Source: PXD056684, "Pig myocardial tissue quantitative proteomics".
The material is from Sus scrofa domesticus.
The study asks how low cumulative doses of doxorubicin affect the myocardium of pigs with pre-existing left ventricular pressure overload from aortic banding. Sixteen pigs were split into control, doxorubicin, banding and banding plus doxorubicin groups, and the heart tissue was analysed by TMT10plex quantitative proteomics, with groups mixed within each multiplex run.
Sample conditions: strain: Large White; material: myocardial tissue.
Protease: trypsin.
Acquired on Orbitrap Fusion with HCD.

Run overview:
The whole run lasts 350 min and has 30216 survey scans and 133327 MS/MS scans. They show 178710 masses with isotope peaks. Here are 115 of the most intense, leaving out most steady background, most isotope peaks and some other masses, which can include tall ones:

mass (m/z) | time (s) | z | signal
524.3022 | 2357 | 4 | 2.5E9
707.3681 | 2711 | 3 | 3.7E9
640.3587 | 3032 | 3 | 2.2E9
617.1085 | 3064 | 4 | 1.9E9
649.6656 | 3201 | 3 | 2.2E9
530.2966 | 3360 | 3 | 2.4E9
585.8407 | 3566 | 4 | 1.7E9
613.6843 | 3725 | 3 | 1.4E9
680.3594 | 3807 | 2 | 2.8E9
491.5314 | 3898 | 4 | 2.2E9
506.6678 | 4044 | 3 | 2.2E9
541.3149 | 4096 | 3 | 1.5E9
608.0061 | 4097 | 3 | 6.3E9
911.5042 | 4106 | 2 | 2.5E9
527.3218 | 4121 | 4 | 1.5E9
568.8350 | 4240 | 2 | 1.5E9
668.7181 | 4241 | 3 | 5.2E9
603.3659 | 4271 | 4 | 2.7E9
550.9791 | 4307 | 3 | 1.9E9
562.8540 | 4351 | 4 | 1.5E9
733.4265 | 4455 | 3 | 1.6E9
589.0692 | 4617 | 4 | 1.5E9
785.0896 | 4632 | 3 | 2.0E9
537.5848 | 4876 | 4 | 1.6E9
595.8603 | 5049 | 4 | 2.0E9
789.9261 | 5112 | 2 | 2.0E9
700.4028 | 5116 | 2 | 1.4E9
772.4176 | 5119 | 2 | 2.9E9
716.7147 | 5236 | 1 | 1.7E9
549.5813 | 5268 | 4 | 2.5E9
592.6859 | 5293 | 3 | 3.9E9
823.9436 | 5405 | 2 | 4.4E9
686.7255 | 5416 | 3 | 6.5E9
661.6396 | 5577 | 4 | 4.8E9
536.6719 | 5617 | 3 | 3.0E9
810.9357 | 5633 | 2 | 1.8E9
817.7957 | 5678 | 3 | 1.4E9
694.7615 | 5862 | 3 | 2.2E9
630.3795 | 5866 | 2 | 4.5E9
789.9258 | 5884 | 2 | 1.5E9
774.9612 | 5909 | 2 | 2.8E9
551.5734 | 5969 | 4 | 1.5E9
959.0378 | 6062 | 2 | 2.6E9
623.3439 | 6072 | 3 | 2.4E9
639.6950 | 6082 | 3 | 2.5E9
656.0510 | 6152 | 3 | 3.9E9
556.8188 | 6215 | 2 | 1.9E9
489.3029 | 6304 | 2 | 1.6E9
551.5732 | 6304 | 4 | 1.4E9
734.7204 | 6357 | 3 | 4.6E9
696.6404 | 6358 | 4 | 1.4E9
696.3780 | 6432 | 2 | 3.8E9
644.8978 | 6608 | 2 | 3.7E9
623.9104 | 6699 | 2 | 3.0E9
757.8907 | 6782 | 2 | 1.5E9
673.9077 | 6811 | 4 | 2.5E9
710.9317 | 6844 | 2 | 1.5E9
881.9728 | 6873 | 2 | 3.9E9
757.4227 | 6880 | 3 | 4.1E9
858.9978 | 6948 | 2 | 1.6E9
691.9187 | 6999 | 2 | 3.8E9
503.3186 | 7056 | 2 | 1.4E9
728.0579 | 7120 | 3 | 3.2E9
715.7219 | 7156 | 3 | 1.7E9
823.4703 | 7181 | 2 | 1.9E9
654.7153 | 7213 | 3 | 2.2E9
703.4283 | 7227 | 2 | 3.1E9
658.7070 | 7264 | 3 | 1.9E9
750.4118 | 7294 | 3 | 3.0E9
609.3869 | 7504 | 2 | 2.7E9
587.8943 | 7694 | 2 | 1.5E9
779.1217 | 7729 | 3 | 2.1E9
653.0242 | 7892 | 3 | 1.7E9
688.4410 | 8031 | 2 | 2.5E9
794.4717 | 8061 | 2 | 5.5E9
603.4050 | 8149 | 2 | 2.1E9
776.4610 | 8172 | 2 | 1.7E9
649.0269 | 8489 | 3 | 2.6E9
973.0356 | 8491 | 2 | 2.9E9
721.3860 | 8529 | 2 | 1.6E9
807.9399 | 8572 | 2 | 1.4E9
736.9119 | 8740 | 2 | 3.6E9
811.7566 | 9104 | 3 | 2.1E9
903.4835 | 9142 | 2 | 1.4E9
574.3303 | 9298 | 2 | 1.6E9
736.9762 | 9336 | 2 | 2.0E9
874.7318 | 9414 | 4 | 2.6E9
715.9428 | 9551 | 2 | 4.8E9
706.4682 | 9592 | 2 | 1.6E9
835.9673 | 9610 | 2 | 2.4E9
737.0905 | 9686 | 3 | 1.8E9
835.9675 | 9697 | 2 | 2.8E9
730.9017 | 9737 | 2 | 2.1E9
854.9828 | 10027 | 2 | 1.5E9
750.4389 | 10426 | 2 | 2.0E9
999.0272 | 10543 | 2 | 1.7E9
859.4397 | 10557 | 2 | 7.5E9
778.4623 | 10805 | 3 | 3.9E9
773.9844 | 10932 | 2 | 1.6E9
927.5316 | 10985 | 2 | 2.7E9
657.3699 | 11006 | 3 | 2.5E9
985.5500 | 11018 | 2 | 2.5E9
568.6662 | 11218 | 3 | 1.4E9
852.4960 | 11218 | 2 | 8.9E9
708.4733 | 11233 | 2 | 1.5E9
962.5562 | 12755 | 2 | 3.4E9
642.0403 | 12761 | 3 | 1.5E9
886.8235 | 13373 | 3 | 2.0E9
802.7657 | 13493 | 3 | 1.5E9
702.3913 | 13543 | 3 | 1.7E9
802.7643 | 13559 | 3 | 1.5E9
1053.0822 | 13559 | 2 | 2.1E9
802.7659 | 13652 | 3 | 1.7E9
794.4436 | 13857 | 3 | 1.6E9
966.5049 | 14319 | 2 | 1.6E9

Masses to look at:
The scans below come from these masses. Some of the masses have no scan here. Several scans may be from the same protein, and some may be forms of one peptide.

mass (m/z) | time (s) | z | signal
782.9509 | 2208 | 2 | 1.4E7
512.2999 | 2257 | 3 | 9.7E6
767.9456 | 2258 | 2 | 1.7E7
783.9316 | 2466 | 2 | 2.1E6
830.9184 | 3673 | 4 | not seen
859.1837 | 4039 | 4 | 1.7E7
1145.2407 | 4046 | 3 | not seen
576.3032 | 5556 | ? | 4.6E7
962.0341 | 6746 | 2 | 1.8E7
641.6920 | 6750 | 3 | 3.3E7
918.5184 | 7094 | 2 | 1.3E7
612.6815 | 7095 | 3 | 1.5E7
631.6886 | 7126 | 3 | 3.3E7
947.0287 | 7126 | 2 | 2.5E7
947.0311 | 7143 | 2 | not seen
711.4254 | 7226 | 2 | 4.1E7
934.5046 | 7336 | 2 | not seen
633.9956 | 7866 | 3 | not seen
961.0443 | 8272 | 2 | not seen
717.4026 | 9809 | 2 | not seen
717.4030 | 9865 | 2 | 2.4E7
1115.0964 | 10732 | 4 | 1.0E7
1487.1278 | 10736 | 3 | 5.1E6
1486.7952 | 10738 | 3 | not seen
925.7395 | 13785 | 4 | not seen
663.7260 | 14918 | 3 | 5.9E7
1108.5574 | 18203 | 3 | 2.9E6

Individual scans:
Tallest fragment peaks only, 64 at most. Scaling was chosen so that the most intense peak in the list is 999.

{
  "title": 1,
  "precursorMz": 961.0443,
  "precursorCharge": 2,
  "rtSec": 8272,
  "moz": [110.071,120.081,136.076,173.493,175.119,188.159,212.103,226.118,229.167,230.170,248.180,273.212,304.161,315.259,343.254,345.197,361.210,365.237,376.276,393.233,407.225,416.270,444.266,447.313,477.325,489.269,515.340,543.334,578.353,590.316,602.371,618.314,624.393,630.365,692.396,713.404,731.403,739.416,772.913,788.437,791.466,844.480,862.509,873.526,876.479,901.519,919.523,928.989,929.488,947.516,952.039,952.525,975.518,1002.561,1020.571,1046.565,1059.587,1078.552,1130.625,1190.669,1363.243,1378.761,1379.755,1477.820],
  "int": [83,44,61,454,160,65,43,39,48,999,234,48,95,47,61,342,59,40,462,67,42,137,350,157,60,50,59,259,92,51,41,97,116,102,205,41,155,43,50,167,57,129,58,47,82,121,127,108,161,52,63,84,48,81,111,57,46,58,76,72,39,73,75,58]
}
Sequence: [TMT6plex]-DVVSTGLTGAVNMAK[TMT6plex] - confident
Source protein: Perilipin-4 (A0A8D1S0Y1)
Fragment annotation: 376.276 -> y1 | 447.313 -> y2 | 578.353 -> y3 | 692.396 -> y4 | 791.466 -> y5 | 862.509 -> y6 | 919.523 -> y7 | 1020.571 -> y8 | 1190.669 -> y10 | 1378.761 -> y12 | 1477.820 -> y13 | 739.416 -> y13++ | 345.197 -> b1 | 444.266 -> b2 | 543.334 -> b3 | 630.365 -> b4 | 788.437 -> b6 | 901.519 -> b7 | 1002.561 -> b8 | 1059.587 -> b9 | 1130.625 -> b10 | 713.404 -> b5-H2O | 416.270 -> a2 | 515.340 -> a3 | 602.371 -> a4 | 873.526 -> a7 | 952.039 -> prec-H2O++ | 952.525 -> prec-NH3++ | 230.170 -> intact tag | 1379.755 -> y12 iso1

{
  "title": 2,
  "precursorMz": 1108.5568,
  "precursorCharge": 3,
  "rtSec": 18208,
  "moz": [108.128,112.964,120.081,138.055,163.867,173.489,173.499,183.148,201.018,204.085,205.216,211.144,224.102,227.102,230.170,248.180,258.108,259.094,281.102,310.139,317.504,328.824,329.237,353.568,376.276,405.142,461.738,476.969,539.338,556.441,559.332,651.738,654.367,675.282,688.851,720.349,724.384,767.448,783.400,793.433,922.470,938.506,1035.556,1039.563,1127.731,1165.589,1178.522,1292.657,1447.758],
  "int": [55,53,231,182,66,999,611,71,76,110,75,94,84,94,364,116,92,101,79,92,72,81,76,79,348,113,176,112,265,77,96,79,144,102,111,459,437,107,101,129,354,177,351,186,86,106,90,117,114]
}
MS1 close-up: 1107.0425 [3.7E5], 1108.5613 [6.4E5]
Sequence: [TMT6plex]-ENPPVEDSSDEDDK[TMT6plex]RNPGNLYDK[TMT6plex] picked at isotope +3 - possible
Source protein: Dolichyl-diphosphooligosaccharide--protein glycosyltransferase subunit STT3B (STT3B, A0A8D0R8H0), if the peptide is right
Fragment annotation: 376.276 -> y1 | 654.367 -> y3 | 767.448 -> y4 | 938.506 -> y6 | 1035.556 -> y7 | 230.170 -> intact tag

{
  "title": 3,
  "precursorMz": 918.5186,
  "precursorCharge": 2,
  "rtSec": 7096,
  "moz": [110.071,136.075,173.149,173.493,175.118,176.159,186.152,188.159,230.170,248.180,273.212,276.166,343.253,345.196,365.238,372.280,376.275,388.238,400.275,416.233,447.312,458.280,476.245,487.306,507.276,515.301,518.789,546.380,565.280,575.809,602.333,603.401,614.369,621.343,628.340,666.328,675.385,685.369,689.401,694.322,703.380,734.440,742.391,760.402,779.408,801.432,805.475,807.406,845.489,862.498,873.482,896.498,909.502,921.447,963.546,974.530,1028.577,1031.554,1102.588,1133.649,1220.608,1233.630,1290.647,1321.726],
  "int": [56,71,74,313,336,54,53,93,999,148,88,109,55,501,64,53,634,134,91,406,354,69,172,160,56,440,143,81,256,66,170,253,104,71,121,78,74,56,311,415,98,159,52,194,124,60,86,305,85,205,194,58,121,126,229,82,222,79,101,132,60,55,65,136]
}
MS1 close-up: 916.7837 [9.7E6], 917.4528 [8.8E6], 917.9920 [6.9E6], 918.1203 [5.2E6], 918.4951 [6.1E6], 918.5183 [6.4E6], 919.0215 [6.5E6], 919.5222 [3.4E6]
Sequence: [TMT6plex]-DAVSTGLTGAMGVAK[TMT6plex] - confident
Source protein: Perilipin-4 (A0A8D1S0Y1)
Fragment annotation: 376.275 -> y1 | 447.312 -> y2 | 546.380 -> y3 | 603.401 -> y4 | 734.440 -> y5 | 805.475 -> y6 | 862.498 -> y7 | 963.546 -> y8 | 1133.649 -> y10 | 1321.726 -> y12 | 345.196 -> b1 | 416.233 -> b2 | 515.301 -> b3 | 602.333 -> b4 | 703.380 -> b5 | 760.402 -> b6 | 873.482 -> b7 | 974.530 -> b8 | 1031.554 -> b9 | 1102.588 -> b10 | 1233.630 -> b11 | 1290.647 -> b12 | 685.369 -> b5-H2O | 742.391 -> b6-H2O | 388.238 -> a2 | 487.306 -> a3 | 675.385 -> a5 | 845.489 -> a7 | 909.502 -> prec-H2O++ | 230.170 -> intact tag
Probably co-isolated: [TMT6plex]-GYDEIPLEPTDK[TMT6plex] [z=2] - 565.280 -> b3 | 689.401 -> y4 | 694.322 -> b4 | 807.406 -> b5 | 1028.577 -> y7

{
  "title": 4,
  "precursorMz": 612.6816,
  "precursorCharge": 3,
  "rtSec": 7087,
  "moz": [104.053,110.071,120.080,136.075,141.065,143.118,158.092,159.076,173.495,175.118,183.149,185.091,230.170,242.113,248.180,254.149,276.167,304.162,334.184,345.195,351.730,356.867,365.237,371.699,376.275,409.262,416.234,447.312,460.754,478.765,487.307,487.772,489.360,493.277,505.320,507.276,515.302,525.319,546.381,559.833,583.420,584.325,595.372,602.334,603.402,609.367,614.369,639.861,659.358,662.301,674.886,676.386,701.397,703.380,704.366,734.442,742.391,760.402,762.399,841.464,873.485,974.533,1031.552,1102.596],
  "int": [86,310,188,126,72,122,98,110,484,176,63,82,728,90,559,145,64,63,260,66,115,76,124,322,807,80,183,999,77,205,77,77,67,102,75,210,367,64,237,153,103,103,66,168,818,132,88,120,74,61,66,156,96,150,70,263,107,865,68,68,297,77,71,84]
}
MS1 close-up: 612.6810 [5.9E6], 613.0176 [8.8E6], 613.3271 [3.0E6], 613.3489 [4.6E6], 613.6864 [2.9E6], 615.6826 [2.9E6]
Same neutral mass as scan 3, at another charge and at about the same time. The peaks in common include scan 3's b8, b9, b10, y1, y2, y3, y4 and y5.
Sequence: [TMT6plex]-DAVSTGLTGAMGVAK[TMT6plex] - confident
Source protein: Perilipin-4 (A0A8D1S0Y1)
Fragment annotation: 376.275 -> y1 | 447.312 -> y2 | 546.381 -> y3 | 603.402 -> y4 | 734.442 -> y5 | 345.195 -> b1 | 416.234 -> b2 | 515.302 -> b3 | 602.334 -> b4 | 703.380 -> b5 | 760.402 -> b6 | 873.485 -> b7 | 974.533 -> b8 | 1031.552 -> b9 | 1102.596 -> b10 | 584.325 -> b4-H2O | 742.391 -> b6-H2O | 487.307 -> a3 | 141.065 -> internal TG-H2O | 159.076 -> internal TG | 104.053 -> immonium M | 230.170 -> intact tag

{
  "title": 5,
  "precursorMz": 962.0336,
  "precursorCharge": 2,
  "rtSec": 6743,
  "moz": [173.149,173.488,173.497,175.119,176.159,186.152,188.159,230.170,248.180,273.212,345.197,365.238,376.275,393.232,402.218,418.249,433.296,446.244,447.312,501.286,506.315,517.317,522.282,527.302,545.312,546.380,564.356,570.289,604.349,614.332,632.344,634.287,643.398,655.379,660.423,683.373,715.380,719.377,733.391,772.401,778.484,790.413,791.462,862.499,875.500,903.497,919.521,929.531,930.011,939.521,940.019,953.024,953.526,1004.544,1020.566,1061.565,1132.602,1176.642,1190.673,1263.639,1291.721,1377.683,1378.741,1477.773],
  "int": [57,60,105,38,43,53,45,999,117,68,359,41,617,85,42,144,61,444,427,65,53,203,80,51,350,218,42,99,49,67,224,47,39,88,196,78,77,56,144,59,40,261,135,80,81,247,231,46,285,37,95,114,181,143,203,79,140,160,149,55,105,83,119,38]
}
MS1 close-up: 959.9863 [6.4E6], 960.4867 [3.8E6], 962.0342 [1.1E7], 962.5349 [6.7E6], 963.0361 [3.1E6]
Sequence: [TMT6plex]-DTVSTGLTGAMNVAK[TMT6plex] - confident
Source protein: Perilipin-4 (A0A8D1S0Y1)
Fragment annotation: 376.275 -> y1 | 447.312 -> y2 | 546.380 -> y3 | 660.423 -> y4 | 791.462 -> y5 | 862.499 -> y6 | 919.521 -> y7 | 1020.566 -> y8 | 1190.673 -> y10 | 1291.721 -> y11 | 1378.741 -> y12 | 345.197 -> b1 | 446.244 -> b2 | 545.312 -> b3 | 632.344 -> b4 | 733.391 -> b5 | 790.413 -> b6 | 903.497 -> b7 | 1004.544 -> b8 | 1061.565 -> b9 | 1132.602 -> b10 | 1263.639 -> b11 | 1377.683 -> b12 | 643.398 -> y4-NH3 | 527.302 -> b3-H2O | 614.332 -> b4-H2O | 715.380 -> b5-H2O | 772.401 -> b6-H2O | 418.249 -> a2 | 517.317 -> a3 | 604.349 -> a4 | 875.500 -> a7 | 953.024 -> prec-H2O++ | 953.526 -> prec-NH3++ | 230.170 -> intact tag

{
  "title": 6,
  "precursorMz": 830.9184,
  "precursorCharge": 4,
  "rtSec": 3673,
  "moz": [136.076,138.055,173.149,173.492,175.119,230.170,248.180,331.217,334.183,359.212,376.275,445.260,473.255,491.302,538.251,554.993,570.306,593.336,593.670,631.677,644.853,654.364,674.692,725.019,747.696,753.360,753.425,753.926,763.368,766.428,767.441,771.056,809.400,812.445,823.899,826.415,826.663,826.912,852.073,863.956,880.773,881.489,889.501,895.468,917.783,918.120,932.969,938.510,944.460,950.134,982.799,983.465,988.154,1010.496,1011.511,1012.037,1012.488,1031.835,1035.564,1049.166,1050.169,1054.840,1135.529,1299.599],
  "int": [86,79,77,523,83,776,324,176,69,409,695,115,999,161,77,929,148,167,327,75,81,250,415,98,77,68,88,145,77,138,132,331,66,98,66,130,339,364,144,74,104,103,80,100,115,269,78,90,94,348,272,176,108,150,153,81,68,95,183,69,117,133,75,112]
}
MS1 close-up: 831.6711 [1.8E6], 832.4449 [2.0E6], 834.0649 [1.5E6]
Sequence: [TMT6plex]-ENPPVEDSSDEDDK[TMT6plex]RNPGNLYDK[TMT6plex] - confident
Source protein: Dolichyl-diphosphooligosaccharide--protein glycosyltransferase subunit STT3B (STT3B, A0A8D0R8H0)
Fragment annotation: 376.275 -> y1 | 491.302 -> y2 | 654.364 -> y3 | 767.441 -> y4 | 881.489 -> y5 | 938.510 -> y6 | 1035.564 -> y7 | 554.993 -> y10+++ | 889.501 -> y11++ | 593.336 -> y11+++ | 631.677 -> y12+++ | 674.692 -> y13+++ | 771.056 -> y16+++ | 809.400 -> y17+++ | 917.783 -> y20+++ | 950.134 -> y21+++ | 988.154 -> y22+++ | 359.212 -> b1 | 473.255 -> b2 | 570.306 -> b3 | 766.428 -> b5 | 895.468 -> b6 | 1010.496 -> b7 | 1299.599 -> b10 | 852.073 -> b19+++ | 331.217 -> a1 | 445.260 -> a2 | 826.415 -> prec-H2O++++ | 826.663 -> prec-NH3++++ | 538.251 -> internal PPVED | 136.076 -> immonium Y | 230.170 -> intact tag | 593.670 -> y11+++ iso1 | 826.912 -> prec-NH3++++ iso1 | 918.120 -> y20+++ iso1

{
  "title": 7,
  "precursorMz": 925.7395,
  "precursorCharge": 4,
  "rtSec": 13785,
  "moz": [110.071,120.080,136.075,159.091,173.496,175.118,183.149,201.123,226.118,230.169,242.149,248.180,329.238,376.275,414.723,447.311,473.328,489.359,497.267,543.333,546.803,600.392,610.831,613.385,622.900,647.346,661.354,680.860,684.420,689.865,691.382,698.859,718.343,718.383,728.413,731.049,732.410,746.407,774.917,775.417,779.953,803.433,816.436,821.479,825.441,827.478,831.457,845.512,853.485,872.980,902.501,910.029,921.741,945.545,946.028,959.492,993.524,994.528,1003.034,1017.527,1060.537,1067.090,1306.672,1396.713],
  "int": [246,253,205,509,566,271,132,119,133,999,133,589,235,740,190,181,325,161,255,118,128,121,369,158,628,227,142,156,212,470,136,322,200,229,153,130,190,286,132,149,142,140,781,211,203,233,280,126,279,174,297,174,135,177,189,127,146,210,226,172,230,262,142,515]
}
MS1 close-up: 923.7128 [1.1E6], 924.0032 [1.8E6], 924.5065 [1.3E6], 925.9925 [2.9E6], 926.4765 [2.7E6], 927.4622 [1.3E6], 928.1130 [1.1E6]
Sequence: [TMT6plex]-VGNLAHGDVQTGLGTIQNWLPGPQDAIAGGLASSR - confident
Source protein: Perilipin-4 (A0A8D1S0Y1)
Fragment annotation: 175.118 -> y1 | 647.346 -> y7 | 718.383 -> y8 | 831.457 -> y9 | 902.501 -> y10 | 1017.527 -> y11 | 1396.713 -> y15 | 698.859 -> y15++ | 329.238 -> b1 | 613.385 -> b4 | 684.420 -> b5 | 821.479 -> b6 | 993.524 -> b8 | 497.267 -> b8++ | 546.803 -> b9++ | 610.831 -> b10++ | 661.354 -> b11++ | 689.865 -> b12++ | 746.407 -> b13++ | 774.917 -> b14++ | 825.441 -> b15++ | 1003.034 -> b18++ | 680.860 -> b12-H2O++ | 816.436 -> b15-H2O++ | 872.980 -> b16-H2O++ | 994.528 -> b18-NH3++ | 226.118 -> internal PQ | 242.149 -> internal IQ | 110.071 -> immonium H | 159.091 -> immonium W | 230.169 -> intact tag | 775.417 -> b14++ iso1

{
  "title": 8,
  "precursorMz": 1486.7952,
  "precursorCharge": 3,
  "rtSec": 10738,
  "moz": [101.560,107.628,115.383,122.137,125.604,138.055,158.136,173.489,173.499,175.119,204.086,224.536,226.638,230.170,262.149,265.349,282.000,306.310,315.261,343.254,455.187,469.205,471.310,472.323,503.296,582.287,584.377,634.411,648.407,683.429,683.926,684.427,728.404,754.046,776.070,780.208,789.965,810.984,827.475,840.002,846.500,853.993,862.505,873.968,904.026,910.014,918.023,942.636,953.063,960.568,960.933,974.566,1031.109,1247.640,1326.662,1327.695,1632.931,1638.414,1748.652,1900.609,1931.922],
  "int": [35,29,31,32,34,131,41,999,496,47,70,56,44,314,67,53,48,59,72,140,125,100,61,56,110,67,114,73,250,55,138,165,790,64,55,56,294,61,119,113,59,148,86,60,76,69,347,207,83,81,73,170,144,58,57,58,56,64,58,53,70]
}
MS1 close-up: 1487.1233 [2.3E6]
Sequence: [TMT6plex]-LIEK[TMT6plex]PQQAPDQQLLPNQDLSSTVEGAGGQEVPGAGALSR picked at isotope +1 - probable
Source protein: Perilipin-4 (A0A8D1S0Y1)
Fragment annotation: 175.119 -> y1 | 262.149 -> y2 | 503.296 -> y5 | 728.404 -> y8 | 827.475 -> y9 | 1326.662 -> y15 | 343.254 -> b1 | 942.636 -> b4 | 584.377 -> b6++ | 648.407 -> b7++ | 683.926 -> b8++ | 789.965 -> b10++ | 853.993 -> b11++ | 918.023 -> b12++ | 974.566 -> b13++ | 1031.109 -> b14++ | 315.261 -> a1 | 455.187 -> internal PNQD | 469.205 -> internal PDQQ | 582.287 -> internal PDQQL | 230.170 -> intact tag | 684.427 -> b8++ iso1

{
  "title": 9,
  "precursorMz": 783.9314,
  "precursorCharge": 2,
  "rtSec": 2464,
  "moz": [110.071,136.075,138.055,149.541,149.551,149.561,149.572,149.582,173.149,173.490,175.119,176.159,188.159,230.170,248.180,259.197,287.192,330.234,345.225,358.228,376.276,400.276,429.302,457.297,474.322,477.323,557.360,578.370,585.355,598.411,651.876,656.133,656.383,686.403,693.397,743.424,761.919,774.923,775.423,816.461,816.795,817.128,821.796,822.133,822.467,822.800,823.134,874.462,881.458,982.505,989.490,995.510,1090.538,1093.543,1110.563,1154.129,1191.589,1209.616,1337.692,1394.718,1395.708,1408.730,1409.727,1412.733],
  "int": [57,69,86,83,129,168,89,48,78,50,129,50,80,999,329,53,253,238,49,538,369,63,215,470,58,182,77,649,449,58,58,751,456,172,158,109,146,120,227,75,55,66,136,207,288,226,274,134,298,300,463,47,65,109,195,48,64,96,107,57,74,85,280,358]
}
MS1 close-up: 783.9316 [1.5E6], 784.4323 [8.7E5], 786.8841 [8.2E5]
Sequence: [TMT6plex]-GAVQTGMDTTK[TMT6plex] - confident
Source protein: Perilipin-4 (A0A8D1S0Y1)
Fragment annotation: 376.276 -> y1 | 477.323 -> y2 | 578.370 -> y3 | 693.397 -> y4 | 881.458 -> y6 | 982.505 -> y7 | 1110.563 -> y8 | 287.192 -> b1 | 358.228 -> b2 | 457.297 -> b3 | 585.355 -> b4 | 686.403 -> b5 | 743.424 -> b6 | 874.462 -> b7 | 989.490 -> b8 | 1090.538 -> b9 | 1191.589 -> b10 | 1093.543 -> y8-NH3 | 259.197 -> a1 | 330.234 -> a2 | 429.302 -> a3 | 557.360 -> a4 | 774.923 -> prec-H2O++ | 775.423 -> prec-NH3++ | 230.170 -> intact tag

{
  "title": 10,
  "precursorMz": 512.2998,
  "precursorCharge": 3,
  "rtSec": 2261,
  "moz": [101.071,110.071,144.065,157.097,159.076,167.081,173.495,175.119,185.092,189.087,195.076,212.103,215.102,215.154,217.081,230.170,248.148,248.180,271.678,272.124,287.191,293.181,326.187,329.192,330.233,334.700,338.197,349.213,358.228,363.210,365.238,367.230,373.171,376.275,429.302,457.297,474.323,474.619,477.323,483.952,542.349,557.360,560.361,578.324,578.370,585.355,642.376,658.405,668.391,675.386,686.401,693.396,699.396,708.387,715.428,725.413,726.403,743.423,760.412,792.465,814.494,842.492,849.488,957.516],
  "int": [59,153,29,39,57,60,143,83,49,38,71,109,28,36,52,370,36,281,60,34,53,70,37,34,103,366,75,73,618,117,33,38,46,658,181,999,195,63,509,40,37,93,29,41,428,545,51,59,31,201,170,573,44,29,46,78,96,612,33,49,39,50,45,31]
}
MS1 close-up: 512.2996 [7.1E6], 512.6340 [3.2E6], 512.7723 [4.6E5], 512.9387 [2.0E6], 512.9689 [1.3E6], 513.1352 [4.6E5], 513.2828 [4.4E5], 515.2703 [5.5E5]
Sequence: [TMT6plex]-GAVQTGVDTTK[TMT6plex] - confident
Source protein: Perilipin-4 (A0A8D1S0Y1)
Fragment annotation: 376.275 -> y1 | 477.323 -> y2 | 578.370 -> y3 | 693.396 -> y4 | 792.465 -> y5 | 849.488 -> y6 | 287.191 -> b1 | 358.228 -> b2 | 457.297 -> b3 | 585.355 -> b4 | 686.401 -> b5 | 743.423 -> b6 | 842.492 -> b7 | 957.516 -> b8 | 560.361 -> y3-H2O | 675.386 -> y4-H2O | 338.197 -> y4-H2O++ | 668.391 -> b5-H2O | 725.413 -> b6-H2O | 726.403 -> b6-NH3 | 330.233 -> a2 | 429.302 -> a3 | 557.360 -> a4 | 658.405 -> a5 | 715.428 -> a6 | 814.494 -> a7 | 157.097 -> internal GV | 159.076 -> internal TG | 189.087 -> internal DT-CO | 215.102 -> internal VD | 217.081 -> internal DT | 272.124 -> internal GVD | 373.171 -> internal TGVD | 101.071 -> immonium Q | 230.170 -> intact tag

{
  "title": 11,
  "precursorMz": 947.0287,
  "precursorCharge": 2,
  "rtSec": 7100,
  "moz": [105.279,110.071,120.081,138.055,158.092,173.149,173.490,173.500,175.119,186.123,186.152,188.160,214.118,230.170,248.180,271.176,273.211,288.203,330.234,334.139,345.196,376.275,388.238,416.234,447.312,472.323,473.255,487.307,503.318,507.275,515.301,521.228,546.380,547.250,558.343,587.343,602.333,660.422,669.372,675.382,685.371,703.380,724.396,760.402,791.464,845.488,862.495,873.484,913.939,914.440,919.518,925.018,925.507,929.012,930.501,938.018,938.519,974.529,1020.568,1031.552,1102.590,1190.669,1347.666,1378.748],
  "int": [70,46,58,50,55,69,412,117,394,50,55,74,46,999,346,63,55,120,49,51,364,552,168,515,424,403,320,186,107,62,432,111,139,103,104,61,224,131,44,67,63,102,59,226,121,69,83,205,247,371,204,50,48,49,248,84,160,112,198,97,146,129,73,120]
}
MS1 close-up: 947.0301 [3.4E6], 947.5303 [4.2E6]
Sequence: [TMT6plex]-DAVSTGLTGAMNVAK[TMT6plex] - confident
Source protein: Perilipin-4 (A0A8D1S0Y1)
Fragment annotation: 376.275 -> y1 | 447.312 -> y2 | 546.380 -> y3 | 660.422 -> y4 | 791.464 -> y5 | 862.495 -> y6 | 919.518 -> y7 | 1020.568 -> y8 | 1190.669 -> y10 | 1378.748 -> y12 | 345.196 -> b1 | 416.234 -> b2 | 515.301 -> b3 | 602.333 -> b4 | 703.380 -> b5 | 760.402 -> b6 | 873.484 -> b7 | 974.529 -> b8 | 1031.552 -> b9 | 1102.590 -> b10 | 1347.666 -> b12 | 685.371 -> b5-H2O | 388.238 -> a2 | 487.307 -> a3 | 675.382 -> a5 | 845.488 -> a7 | 938.018 -> prec-H2O++ | 938.519 -> prec-NH3++ | 186.123 -> internal NV-CO | 214.118 -> internal NV | 230.170 -> intact tag

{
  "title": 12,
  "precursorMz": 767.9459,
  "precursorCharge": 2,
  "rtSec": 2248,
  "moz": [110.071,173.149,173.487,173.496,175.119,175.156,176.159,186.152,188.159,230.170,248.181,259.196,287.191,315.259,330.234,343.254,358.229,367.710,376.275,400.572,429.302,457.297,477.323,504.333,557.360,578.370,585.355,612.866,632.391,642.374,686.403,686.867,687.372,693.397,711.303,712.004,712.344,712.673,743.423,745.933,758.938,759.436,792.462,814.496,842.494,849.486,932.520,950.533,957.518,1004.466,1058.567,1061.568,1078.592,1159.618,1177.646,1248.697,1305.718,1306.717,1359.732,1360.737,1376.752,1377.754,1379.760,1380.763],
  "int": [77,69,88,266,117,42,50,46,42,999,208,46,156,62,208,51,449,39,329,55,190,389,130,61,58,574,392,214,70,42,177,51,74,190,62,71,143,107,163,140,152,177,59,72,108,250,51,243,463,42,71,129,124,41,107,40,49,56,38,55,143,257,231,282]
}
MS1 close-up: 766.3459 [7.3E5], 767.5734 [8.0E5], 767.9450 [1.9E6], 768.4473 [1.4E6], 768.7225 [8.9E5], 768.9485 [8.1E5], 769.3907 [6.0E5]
Same neutral mass as scan 10, at another charge and at about the same time. The peaks in common include scan 10's b7, b8, y1, y2, y3, y4, y5 and y6.
Sequence: [TMT6plex]-GAVQTGVDTTK[TMT6plex] - confident
Source protein: Perilipin-4 (A0A8D1S0Y1)
Fragment annotation: 376.275 -> y1 | 477.323 -> y2 | 578.370 -> y3 | 693.397 -> y4 | 792.462 -> y5 | 849.486 -> y6 | 950.533 -> y7 | 1078.592 -> y8 | 1248.697 -> y10 | 287.191 -> b1 | 358.229 -> b2 | 457.297 -> b3 | 585.355 -> b4 | 686.403 -> b5 | 743.423 -> b6 | 842.494 -> b7 | 957.518 -> b8 | 1058.567 -> b9 | 1159.618 -> b10 | 932.520 -> y7-H2O | 1061.568 -> y8-NH3 | 259.196 -> a1 | 330.234 -> a2 | 429.302 -> a3 | 557.360 -> a4 | 814.496 -> a7 | 758.938 -> prec-H2O++ | 759.436 -> prec-NH3++ | 230.170 -> intact tag

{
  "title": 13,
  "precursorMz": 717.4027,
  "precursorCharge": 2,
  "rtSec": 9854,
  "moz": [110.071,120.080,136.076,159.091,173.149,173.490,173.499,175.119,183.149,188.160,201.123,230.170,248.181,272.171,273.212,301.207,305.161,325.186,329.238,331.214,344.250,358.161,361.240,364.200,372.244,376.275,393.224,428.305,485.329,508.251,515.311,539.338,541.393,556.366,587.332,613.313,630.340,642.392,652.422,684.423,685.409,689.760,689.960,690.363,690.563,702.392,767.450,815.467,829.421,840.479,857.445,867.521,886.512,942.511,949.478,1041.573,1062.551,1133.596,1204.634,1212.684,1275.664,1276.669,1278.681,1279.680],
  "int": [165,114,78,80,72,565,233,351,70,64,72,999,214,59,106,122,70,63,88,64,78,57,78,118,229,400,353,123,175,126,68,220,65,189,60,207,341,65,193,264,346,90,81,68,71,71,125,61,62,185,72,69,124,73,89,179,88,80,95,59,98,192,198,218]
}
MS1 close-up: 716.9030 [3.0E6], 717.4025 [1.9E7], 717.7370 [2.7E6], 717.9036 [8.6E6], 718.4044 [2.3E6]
Sequence: [TMT6plex]-AALAQLEDAFR - confident
Source protein: Perilipin-4 (A0A8D1S0Y1)
Fragment annotation: 175.119 -> y1 | 393.224 -> y3 | 508.251 -> y4 | 949.478 -> y8 | 1062.551 -> y9 | 1133.596 -> y10 | 301.207 -> b1 | 372.244 -> b2 | 485.329 -> b3 | 556.366 -> b4 | 684.423 -> b5 | 1041.573 -> b8 | 305.161 -> y2-NH3 | 273.212 -> a1 | 344.250 -> a2 | 358.161 -> internal LED | 120.080 -> immonium F | 230.170 -> intact tag

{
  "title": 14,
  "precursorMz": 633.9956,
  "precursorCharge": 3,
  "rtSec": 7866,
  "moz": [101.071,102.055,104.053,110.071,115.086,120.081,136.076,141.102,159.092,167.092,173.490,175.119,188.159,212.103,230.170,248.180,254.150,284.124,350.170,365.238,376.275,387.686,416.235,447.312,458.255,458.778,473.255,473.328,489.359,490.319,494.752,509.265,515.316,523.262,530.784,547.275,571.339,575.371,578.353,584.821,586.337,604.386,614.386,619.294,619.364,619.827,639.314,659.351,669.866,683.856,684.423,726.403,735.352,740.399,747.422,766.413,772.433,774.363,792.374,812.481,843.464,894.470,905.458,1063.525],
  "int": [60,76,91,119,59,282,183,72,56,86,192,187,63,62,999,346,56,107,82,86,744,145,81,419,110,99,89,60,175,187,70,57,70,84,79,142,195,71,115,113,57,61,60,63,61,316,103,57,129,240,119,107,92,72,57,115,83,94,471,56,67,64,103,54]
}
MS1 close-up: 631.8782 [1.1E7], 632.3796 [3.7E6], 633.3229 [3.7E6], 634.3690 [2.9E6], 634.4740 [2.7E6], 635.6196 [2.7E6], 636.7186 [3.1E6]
Sequence: [TMT6plex]-DAMSTGLTGAMGMAK[TMT6plex] - confident
Source protein: Perilipin-4 (A0A8D1S0Y1)
Fragment annotation: 376.275 -> y1 | 447.312 -> y2 | 578.353 -> y3 | 766.413 -> y5 | 894.470 -> y7 | 416.235 -> b2 | 547.275 -> b3 | 735.352 -> b5 | 792.374 -> b6 | 905.458 -> b7 | 1063.525 -> b9 | 774.363 -> b6-H2O | 104.053 -> immonium M | 230.170 -> intact tag

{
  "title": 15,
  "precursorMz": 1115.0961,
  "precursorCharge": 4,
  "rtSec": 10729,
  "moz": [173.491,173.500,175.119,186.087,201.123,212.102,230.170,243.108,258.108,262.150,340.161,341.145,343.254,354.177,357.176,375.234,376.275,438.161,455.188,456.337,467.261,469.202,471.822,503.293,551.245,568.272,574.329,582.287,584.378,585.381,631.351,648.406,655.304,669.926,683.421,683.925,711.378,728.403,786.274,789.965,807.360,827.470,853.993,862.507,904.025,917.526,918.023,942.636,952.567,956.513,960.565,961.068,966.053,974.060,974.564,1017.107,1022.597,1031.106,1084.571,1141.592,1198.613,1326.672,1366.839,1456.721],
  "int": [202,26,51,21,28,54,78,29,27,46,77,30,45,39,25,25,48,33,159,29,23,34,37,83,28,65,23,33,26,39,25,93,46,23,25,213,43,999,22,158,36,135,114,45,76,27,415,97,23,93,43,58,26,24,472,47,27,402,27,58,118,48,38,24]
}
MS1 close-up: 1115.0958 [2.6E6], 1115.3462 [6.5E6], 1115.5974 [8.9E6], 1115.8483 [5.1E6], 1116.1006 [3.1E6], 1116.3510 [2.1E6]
Sequence: [TMT6plex]-LIEK[TMT6plex]PQQAPDQQLLPNQDLSSTVEGAGGQEVPGAGALSR - confident
Source protein: Perilipin-4 (A0A8D1S0Y1)
Fragment annotation: 175.119 -> y1 | 262.150 -> y2 | 375.234 -> y3 | 503.293 -> y5 | 574.329 -> y6 | 631.351 -> y7 | 728.403 -> y8 | 827.470 -> y9 | 956.513 -> y10 | 1084.571 -> y11 | 1141.592 -> y12 | 1198.613 -> y13 | 1326.672 -> y15 | 343.254 -> b1 | 456.337 -> b2 | 585.381 -> b3 | 942.636 -> b4 | 471.822 -> b4++ | 584.378 -> b6++ | 648.406 -> b7++ | 1366.839 -> b8 | 683.925 -> b8++ | 789.965 -> b10++ | 853.993 -> b11++ | 918.023 -> b12++ | 974.564 -> b13++ | 1031.106 -> b14++ | 711.378 -> y8-NH3 | 966.053 -> b13-NH3++ | 1022.597 -> b14-NH3++ | 186.087 -> internal GQ | 201.123 -> internal LS | 212.102 -> internal PN | 243.108 -> internal NQ | 258.108 -> internal QE | 340.161 -> internal PNQ | 341.145 -> internal PDQ | 354.177 -> internal PQQ | 357.176 -> internal QDL | 455.188 -> internal PNQD | 467.261 -> internal PGAGAL | 469.202 -> internal PDQQ | 568.272 -> internal PNQDL | 582.287 -> internal PDQQL | 655.304 -> internal PNQDLS | 230.170 -> intact tag

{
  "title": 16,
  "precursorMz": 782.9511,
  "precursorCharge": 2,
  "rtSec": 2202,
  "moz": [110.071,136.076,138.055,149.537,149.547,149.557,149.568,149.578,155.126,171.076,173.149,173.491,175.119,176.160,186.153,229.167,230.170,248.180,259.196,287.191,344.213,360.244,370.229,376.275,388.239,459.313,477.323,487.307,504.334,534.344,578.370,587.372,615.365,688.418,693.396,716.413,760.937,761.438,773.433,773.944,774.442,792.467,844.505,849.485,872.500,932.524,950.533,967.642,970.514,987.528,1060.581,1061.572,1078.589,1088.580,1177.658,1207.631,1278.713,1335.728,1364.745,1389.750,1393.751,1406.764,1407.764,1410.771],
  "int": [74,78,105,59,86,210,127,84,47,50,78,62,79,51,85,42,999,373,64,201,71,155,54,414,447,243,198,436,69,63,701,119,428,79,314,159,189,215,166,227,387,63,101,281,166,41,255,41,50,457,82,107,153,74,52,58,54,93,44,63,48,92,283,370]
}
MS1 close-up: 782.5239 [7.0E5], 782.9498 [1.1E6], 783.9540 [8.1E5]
Sequence: [TMT6plex]-GTVQTGVDTTK[TMT6plex] - confident
Source protein: Perilipin-4 (A0A8D1S0Y1)
Fragment annotation: 376.275 -> y1 | 477.323 -> y2 | 578.370 -> y3 | 693.396 -> y4 | 792.467 -> y5 | 849.485 -> y6 | 950.533 -> y7 | 1078.589 -> y8 | 1177.658 -> y9 | 1278.713 -> y10 | 287.191 -> b1 | 388.239 -> b2 | 487.307 -> b3 | 615.365 -> b4 | 716.413 -> b5 | 773.433 -> b6 | 872.500 -> b7 | 987.528 -> b8 | 1088.580 -> b9 | 932.524 -> y7-H2O | 1060.581 -> y8-H2O | 1061.572 -> y8-NH3 | 370.229 -> b2-H2O | 259.196 -> a1 | 360.244 -> a2 | 459.313 -> a3 | 587.372 -> a4 | 688.418 -> a5 | 844.505 -> a7 | 773.944 -> prec-H2O++ | 774.442 -> prec-NH3++ | 230.170 -> intact tag

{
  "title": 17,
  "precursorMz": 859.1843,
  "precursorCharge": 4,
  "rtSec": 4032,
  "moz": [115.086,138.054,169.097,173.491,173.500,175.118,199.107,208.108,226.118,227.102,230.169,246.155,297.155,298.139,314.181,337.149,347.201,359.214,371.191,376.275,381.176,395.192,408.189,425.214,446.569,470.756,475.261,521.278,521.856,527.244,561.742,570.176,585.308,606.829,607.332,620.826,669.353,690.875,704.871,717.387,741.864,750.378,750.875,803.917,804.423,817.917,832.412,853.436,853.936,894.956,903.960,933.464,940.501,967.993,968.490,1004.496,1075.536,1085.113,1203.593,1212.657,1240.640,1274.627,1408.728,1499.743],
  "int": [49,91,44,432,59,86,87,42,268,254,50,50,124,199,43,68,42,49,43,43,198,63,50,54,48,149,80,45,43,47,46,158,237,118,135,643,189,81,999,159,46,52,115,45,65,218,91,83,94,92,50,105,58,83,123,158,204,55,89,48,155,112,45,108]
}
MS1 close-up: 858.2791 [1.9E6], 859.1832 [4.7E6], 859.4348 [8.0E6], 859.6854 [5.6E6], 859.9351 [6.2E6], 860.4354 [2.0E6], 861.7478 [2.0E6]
Sequence: [TMT6plex]-EARPAADTAGAPAPEATQPQAQAATDLEQTAR - confident
Source protein: Perilipin-4 (A0A8D1S0Y1)
Fragment annotation: 175.118 -> y1 | 246.155 -> y2 | 347.201 -> y3 | 475.261 -> y4 | 717.387 -> y6 | 832.412 -> y7 | 933.464 -> y8 | 1004.496 -> y9 | 1075.536 -> y10 | 1203.593 -> y11 | 1274.627 -> y12 | 1499.743 -> y14 | 750.378 -> y14++ | 359.214 -> b1 | 940.501 -> b7 | 470.756 -> b7++ | 521.278 -> b8++ | 585.308 -> b10++ | 1240.640 -> b11 | 620.826 -> b11++ | 669.353 -> b12++ | 1408.728 -> b13 | 704.871 -> b13++ | 817.917 -> b15++ | 853.436 -> b16++ | 903.960 -> b17++ | 967.993 -> b18++ | 741.864 -> y14-NH3++ | 894.956 -> b17-H2O++ | 1212.657 -> a11 | 169.097 -> internal PA | 199.107 -> internal PE-CO | 226.118 -> internal QP | 227.102 -> internal PE | 297.155 -> internal PQA | 298.139 -> internal APE | 371.191 -> internal LEQ | 395.192 -> internal PAPE | 425.214 -> internal QPQA | 527.244 -> internal PEATQ | 230.169 -> intact tag | 853.936 -> b16++ iso1 | 968.490 -> b18++ iso1

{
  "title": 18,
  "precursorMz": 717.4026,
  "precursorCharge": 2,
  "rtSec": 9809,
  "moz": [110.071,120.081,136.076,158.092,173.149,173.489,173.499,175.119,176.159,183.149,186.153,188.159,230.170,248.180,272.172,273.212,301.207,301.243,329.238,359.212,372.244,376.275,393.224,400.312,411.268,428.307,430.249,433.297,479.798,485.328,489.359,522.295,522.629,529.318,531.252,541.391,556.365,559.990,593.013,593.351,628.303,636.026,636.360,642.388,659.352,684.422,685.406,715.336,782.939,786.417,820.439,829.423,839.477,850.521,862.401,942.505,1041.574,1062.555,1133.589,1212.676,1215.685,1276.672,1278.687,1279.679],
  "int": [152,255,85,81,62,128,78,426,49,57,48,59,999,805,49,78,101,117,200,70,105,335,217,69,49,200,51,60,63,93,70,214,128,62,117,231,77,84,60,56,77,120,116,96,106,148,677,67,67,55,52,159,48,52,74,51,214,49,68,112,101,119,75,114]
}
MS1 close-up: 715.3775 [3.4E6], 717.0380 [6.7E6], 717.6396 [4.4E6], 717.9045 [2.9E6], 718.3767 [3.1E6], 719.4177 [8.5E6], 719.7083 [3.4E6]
Same precursor as scan 13. Shared peaks include that scan's b3, b4, b5, b8, y1, y3, y9 and y10.
Sequence: [TMT6plex]-AALAQLEDAFR - confident
Source protein: Perilipin-4 (A0A8D1S0Y1)
Fragment annotation: 175.119 -> y1 | 393.224 -> y3 | 1062.555 -> y9 | 1133.589 -> y10 | 301.207 -> b1 | 372.244 -> b2 | 485.328 -> b3 | 556.365 -> b4 | 684.422 -> b5 | 1041.574 -> b8 | 158.092 -> y1-NH3 | 273.212 -> a1 | 120.081 -> immonium F | 230.170 -> intact tag

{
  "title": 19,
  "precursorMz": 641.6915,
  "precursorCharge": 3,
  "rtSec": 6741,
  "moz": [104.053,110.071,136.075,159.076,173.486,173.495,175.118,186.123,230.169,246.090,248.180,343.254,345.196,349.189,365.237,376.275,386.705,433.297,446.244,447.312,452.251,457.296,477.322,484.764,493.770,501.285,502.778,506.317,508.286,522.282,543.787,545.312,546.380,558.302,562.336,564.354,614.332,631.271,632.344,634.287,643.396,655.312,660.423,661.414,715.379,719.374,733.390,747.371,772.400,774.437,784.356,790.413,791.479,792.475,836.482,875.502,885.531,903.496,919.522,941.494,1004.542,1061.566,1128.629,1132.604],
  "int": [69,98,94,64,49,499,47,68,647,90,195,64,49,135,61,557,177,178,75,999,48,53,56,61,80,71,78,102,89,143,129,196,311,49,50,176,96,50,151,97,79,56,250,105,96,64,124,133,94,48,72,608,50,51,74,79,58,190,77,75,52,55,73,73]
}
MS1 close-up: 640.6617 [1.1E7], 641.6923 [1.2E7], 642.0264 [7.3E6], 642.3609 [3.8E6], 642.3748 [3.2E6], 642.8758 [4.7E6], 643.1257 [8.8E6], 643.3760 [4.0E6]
The same neutral mass as scan 5, in a different charge state and at about the same time. Recurring here: that scan's b8, b9, b10, y1, y2, y3, y4 and y7.
Sequence: [TMT6plex]-DTVSTGLTGAMNVAK[TMT6plex] - confident
Source protein: Perilipin-4 (A0A8D1S0Y1)
Fragment annotation: 376.275 -> y1 | 447.312 -> y2 | 546.380 -> y3 | 660.423 -> y4 | 919.522 -> y7 | 345.196 -> b1 | 446.244 -> b2 | 545.312 -> b3 | 632.344 -> b4 | 733.390 -> b5 | 790.413 -> b6 | 903.496 -> b7 | 1004.542 -> b8 | 1061.566 -> b9 | 1132.604 -> b10 | 643.396 -> y4-NH3 | 774.437 -> y5-NH3 | 614.332 -> b4-H2O | 715.379 -> b5-H2O | 772.400 -> b6-H2O | 875.502 -> a7 | 159.076 -> internal TG | 246.090 -> internal MN | 104.053 -> immonium M | 230.169 -> intact tag

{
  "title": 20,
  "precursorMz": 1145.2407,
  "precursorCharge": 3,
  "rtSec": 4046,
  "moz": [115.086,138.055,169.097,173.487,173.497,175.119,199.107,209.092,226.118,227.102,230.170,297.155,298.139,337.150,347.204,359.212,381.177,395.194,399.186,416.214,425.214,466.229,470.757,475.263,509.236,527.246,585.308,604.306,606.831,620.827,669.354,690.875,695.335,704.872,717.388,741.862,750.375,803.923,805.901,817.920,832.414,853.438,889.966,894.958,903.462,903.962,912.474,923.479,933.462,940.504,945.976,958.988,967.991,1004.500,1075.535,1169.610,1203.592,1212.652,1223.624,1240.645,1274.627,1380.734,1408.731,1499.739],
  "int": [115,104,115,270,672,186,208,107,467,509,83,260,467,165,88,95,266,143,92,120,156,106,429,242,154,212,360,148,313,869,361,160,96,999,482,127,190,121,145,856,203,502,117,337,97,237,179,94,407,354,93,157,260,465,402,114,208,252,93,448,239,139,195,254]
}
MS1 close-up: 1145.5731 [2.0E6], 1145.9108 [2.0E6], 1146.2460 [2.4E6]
Same neutral mass as scan 17, at another charge and at about the same time. The peaks in common include that scan's y7, y8, y9, y10, y11, y12, y14 and y14++.
Sequence: [TMT6plex]-EARPAADTAGAPAPEATQPQAQAATDLEQTAR - confident
Source protein: Perilipin-4 (A0A8D1S0Y1)
Fragment annotation: 175.119 -> y1 | 347.204 -> y3 | 475.263 -> y4 | 604.306 -> y5 | 717.388 -> y6 | 832.414 -> y7 | 933.462 -> y8 | 1004.500 -> y9 | 1075.535 -> y10 | 1203.592 -> y11 | 1274.627 -> y12 | 1499.739 -> y14 | 750.375 -> y14++ | 359.212 -> b1 | 940.504 -> b7 | 470.757 -> b7++ | 1169.610 -> b10 | 585.308 -> b10++ | 1240.645 -> b11 | 620.827 -> b11++ | 669.354 -> b12++ | 1408.731 -> b13 | 704.872 -> b13++ | 817.920 -> b15++ | 853.438 -> b16++ | 903.962 -> b17++ | 967.991 -> b18++ | 741.862 -> y14-NH3++ | 923.479 -> b7-NH3 | 1223.624 -> b11-NH3 | 894.958 -> b17-H2O++ | 958.988 -> b18-H2O++ | 1212.652 -> a11 | 1380.734 -> a13 | 169.097 -> internal PA | 199.107 -> internal PE-CO | 209.092 -> internal PE-H2O | 226.118 -> internal QP | 227.102 -> internal PE | 297.155 -> internal PQA | 298.139 -> internal APE | 395.194 -> internal PAPE | 399.186 -> internal PEAT | 425.214 -> internal QPQA | 466.229 -> internal PAPEA | 527.246 -> internal PEATQ | 230.170 -> intact tag

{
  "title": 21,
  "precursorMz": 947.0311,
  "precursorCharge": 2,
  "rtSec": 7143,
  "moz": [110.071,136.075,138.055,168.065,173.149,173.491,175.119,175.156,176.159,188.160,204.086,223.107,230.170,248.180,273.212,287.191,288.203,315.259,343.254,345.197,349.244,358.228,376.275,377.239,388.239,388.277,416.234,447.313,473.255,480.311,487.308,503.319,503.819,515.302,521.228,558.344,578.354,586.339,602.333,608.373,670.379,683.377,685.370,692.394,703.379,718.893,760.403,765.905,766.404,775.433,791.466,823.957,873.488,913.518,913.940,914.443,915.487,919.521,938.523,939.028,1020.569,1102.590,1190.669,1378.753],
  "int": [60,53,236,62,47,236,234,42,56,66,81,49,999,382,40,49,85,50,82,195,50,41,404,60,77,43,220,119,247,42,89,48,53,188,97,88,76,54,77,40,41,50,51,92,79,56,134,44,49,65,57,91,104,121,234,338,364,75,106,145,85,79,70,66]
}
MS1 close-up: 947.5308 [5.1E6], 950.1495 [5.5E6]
Sequence: [TMT6plex]-DAVSTGLTGAVNMAK[TMT6plex] - confident
Source protein: Perilipin-4 (A0A8D1S0Y1)
Fragment annotation: 376.275 -> y1 | 447.313 -> y2 | 578.354 -> y3 | 692.394 -> y4 | 791.466 -> y5 | 919.521 -> y7 | 1020.569 -> y8 | 1190.669 -> y10 | 1378.753 -> y12 | 345.197 -> b1 | 416.234 -> b2 | 515.302 -> b3 | 602.333 -> b4 | 703.379 -> b5 | 760.403 -> b6 | 873.488 -> b7 | 1102.590 -> b10 | 685.370 -> b5-H2O | 388.239 -> a2 | 487.308 -> a3 | 938.523 -> prec-NH3++ | 230.170 -> intact tag | 939.028 -> prec-NH3++ iso1

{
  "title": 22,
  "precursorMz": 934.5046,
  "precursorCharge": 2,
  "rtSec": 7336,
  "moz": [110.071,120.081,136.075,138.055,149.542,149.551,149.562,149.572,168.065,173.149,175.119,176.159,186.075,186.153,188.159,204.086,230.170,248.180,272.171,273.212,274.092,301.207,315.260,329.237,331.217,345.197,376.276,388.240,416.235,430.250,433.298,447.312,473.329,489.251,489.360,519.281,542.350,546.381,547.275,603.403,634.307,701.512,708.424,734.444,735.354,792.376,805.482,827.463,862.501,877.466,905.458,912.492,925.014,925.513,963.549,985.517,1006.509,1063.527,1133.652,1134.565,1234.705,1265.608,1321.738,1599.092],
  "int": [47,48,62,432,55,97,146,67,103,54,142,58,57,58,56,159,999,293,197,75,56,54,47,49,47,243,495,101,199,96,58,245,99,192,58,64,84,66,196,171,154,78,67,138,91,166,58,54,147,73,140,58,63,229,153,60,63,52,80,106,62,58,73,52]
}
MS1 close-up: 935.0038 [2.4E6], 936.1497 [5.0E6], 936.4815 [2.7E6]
Sequence: [TMT6plex]-DAMSTGLTGAMGVAK[TMT6plex] - confident
Source protein: Perilipin-4 (A0A8D1S0Y1)
Fragment annotation: 376.276 -> y1 | 447.312 -> y2 | 546.381 -> y3 | 603.403 -> y4 | 734.444 -> y5 | 805.482 -> y6 | 862.501 -> y7 | 963.549 -> y8 | 1133.652 -> y10 | 1234.705 -> y11 | 1321.738 -> y12 | 345.197 -> b1 | 416.235 -> b2 | 547.275 -> b3 | 634.307 -> b4 | 735.354 -> b5 | 792.376 -> b6 | 905.458 -> b7 | 1006.509 -> b8 | 1063.527 -> b9 | 1134.565 -> b10 | 1265.608 -> b11 | 388.240 -> a2 | 519.281 -> a3 | 877.466 -> a7 | 230.170 -> intact tag

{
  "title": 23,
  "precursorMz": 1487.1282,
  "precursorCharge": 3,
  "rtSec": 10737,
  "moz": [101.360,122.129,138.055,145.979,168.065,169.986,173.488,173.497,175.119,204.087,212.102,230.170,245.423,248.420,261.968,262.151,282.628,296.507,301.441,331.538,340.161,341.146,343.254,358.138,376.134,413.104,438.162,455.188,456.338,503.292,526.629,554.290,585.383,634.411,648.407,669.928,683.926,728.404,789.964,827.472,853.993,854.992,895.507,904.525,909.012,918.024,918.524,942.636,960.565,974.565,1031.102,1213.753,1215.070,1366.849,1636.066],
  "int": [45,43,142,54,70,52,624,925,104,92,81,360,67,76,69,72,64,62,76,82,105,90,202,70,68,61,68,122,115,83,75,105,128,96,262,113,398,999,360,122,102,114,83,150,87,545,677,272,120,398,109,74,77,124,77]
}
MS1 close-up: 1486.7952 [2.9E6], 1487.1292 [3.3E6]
Sequence: [TMT6plex]-LIEK[TMT6plex]PQQAPDQQLLPNQDLSSTVEGAGGQEVPGAGALSR picked at isotope +2 - probable
Source protein: Perilipin-4 (A0A8D1S0Y1)
Fragment annotation: 175.119 -> y1 | 262.151 -> y2 | 503.292 -> y5 | 728.404 -> y8 | 827.472 -> y9 | 343.254 -> b1 | 456.338 -> b2 | 585.383 -> b3 | 942.636 -> b4 | 648.407 -> b7++ | 1366.849 -> b8 | 683.926 -> b8++ | 789.964 -> b10++ | 853.993 -> b11++ | 918.024 -> b12++ | 974.565 -> b13++ | 1031.102 -> b14++ | 909.012 -> b12-H2O++ | 212.102 -> internal PN | 340.161 -> internal PNQ | 341.146 -> internal PDQ | 455.188 -> internal PNQD | 230.170 -> intact tag | 918.524 -> b12++ iso1

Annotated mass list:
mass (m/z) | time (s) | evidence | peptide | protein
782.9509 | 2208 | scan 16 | [TMT6plex]-GTVQTGVDTTK[TMT6plex] | Perilipin-4 (A0A8D1S0Y1)
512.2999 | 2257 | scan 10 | [TMT6plex]-GAVQTGVDTTK[TMT6plex] | Perilipin-4 (A0A8D1S0Y1)
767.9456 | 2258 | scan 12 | [TMT6plex]-GAVQTGVDTTK[TMT6plex] | Perilipin-4 (A0A8D1S0Y1)
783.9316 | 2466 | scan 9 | [TMT6plex]-GAVQTGMDTTK[TMT6plex] | Perilipin-4 (A0A8D1S0Y1)
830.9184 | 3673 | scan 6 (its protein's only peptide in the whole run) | [TMT6plex]-ENPPVEDSSDEDDK[TMT6plex]RNPGNLYDK[TMT6plex] | STT3B (rests on one peptide)
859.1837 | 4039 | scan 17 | [TMT6plex]-EARPAADTAGAPAPEATQPQAQAATDLEQTAR | Perilipin-4 (A0A8D1S0Y1)
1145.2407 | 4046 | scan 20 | [TMT6plex]-EARPAADTAGAPAPEATQPQAQAATDLEQTAR | Perilipin-4 (A0A8D1S0Y1)
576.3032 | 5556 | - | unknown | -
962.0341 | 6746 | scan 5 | [TMT6plex]-DTVSTGLTGAMNVAK[TMT6plex] | Perilipin-4 (A0A8D1S0Y1)
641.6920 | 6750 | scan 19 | [TMT6plex]-DTVSTGLTGAMNVAK[TMT6plex] | Perilipin-4 (A0A8D1S0Y1)
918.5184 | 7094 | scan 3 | [TMT6plex]-DAVSTGLTGAMGVAK[TMT6plex] | Perilipin-4 (A0A8D1S0Y1)
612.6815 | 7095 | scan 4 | [TMT6plex]-DAVSTGLTGAMGVAK[TMT6plex] | Perilipin-4 (A0A8D1S0Y1)
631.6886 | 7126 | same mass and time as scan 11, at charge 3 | [TMT6plex]-DAVSTGLTGAMNVAK[TMT6plex] | Perilipin-4 (A0A8D1S0Y1)
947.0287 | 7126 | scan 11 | [TMT6plex]-DAVSTGLTGAMNVAK[TMT6plex] | Perilipin-4 (A0A8D1S0Y1)
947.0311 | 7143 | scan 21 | [TMT6plex]-DAVSTGLTGAVNMAK[TMT6plex] | Perilipin-4 (A0A8D1S0Y1)
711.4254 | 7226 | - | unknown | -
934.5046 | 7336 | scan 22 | [TMT6plex]-DAMSTGLTGAMGVAK[TMT6plex] | Perilipin-4 (A0A8D1S0Y1)
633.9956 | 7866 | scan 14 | [TMT6plex]-DAMSTGLTGAMGMAK[TMT6plex] | Perilipin-4 (A0A8D1S0Y1)
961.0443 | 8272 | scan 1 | [TMT6plex]-DVVSTGLTGAVNMAK[TMT6plex] | Perilipin-4 (A0A8D1S0Y1)
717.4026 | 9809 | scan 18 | [TMT6plex]-AALAQLEDAFR | Perilipin-4 (A0A8D1S0Y1)
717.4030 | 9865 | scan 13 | [TMT6plex]-AALAQLEDAFR | Perilipin-4 (A0A8D1S0Y1)
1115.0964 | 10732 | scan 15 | [TMT6plex]-LIEK[TMT6plex]PQQAPDQQLLPNQDLSSTVEGAGGQEVPGAGALSR | Perilipin-4 (A0A8D1S0Y1)
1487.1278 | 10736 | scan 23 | [TMT6plex]-LIEK[TMT6plex]PQQAPDQQLLPNQDLSSTVEGAGGQEVPGAGALSR picked at isotope +2 | Perilipin-4 (A0A8D1S0Y1)
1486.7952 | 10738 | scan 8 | [TMT6plex]-LIEK[TMT6plex]PQQAPDQQLLPNQDLSSTVEGAGGQEVPGAGALSR picked at isotope +1 | Perilipin-4 (A0A8D1S0Y1)
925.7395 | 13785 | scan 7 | [TMT6plex]-VGNLAHGDVQTGLGTIQNWLPGPQDAIAGGLASSR | Perilipin-4 (A0A8D1S0Y1)
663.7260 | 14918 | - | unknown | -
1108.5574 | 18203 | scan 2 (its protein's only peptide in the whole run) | [TMT6plex]-ENPPVEDSSDEDDK[TMT6plex]RNPGNLYDK[TMT6plex] picked at isotope +3 (uncertain) | STT3B, if the peptide is right (rests on one peptide)

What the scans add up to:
- Scans 1, 3, 4, 5, 7, 8, 9, 10, 11, 12, 13, 14, 15, 16, 17, 18, 19, 20, 21, 22 and 23: 14 peptides of Perilipin-4 (A0A8D1S0Y1). These scans cover residues 45-76, 152-162, 170-195, 218-228, 236-250, 269-283, 335-349, 401-415, 467-481, 863-877, 1202-1236 and 1386-1435 of its 1536 residues.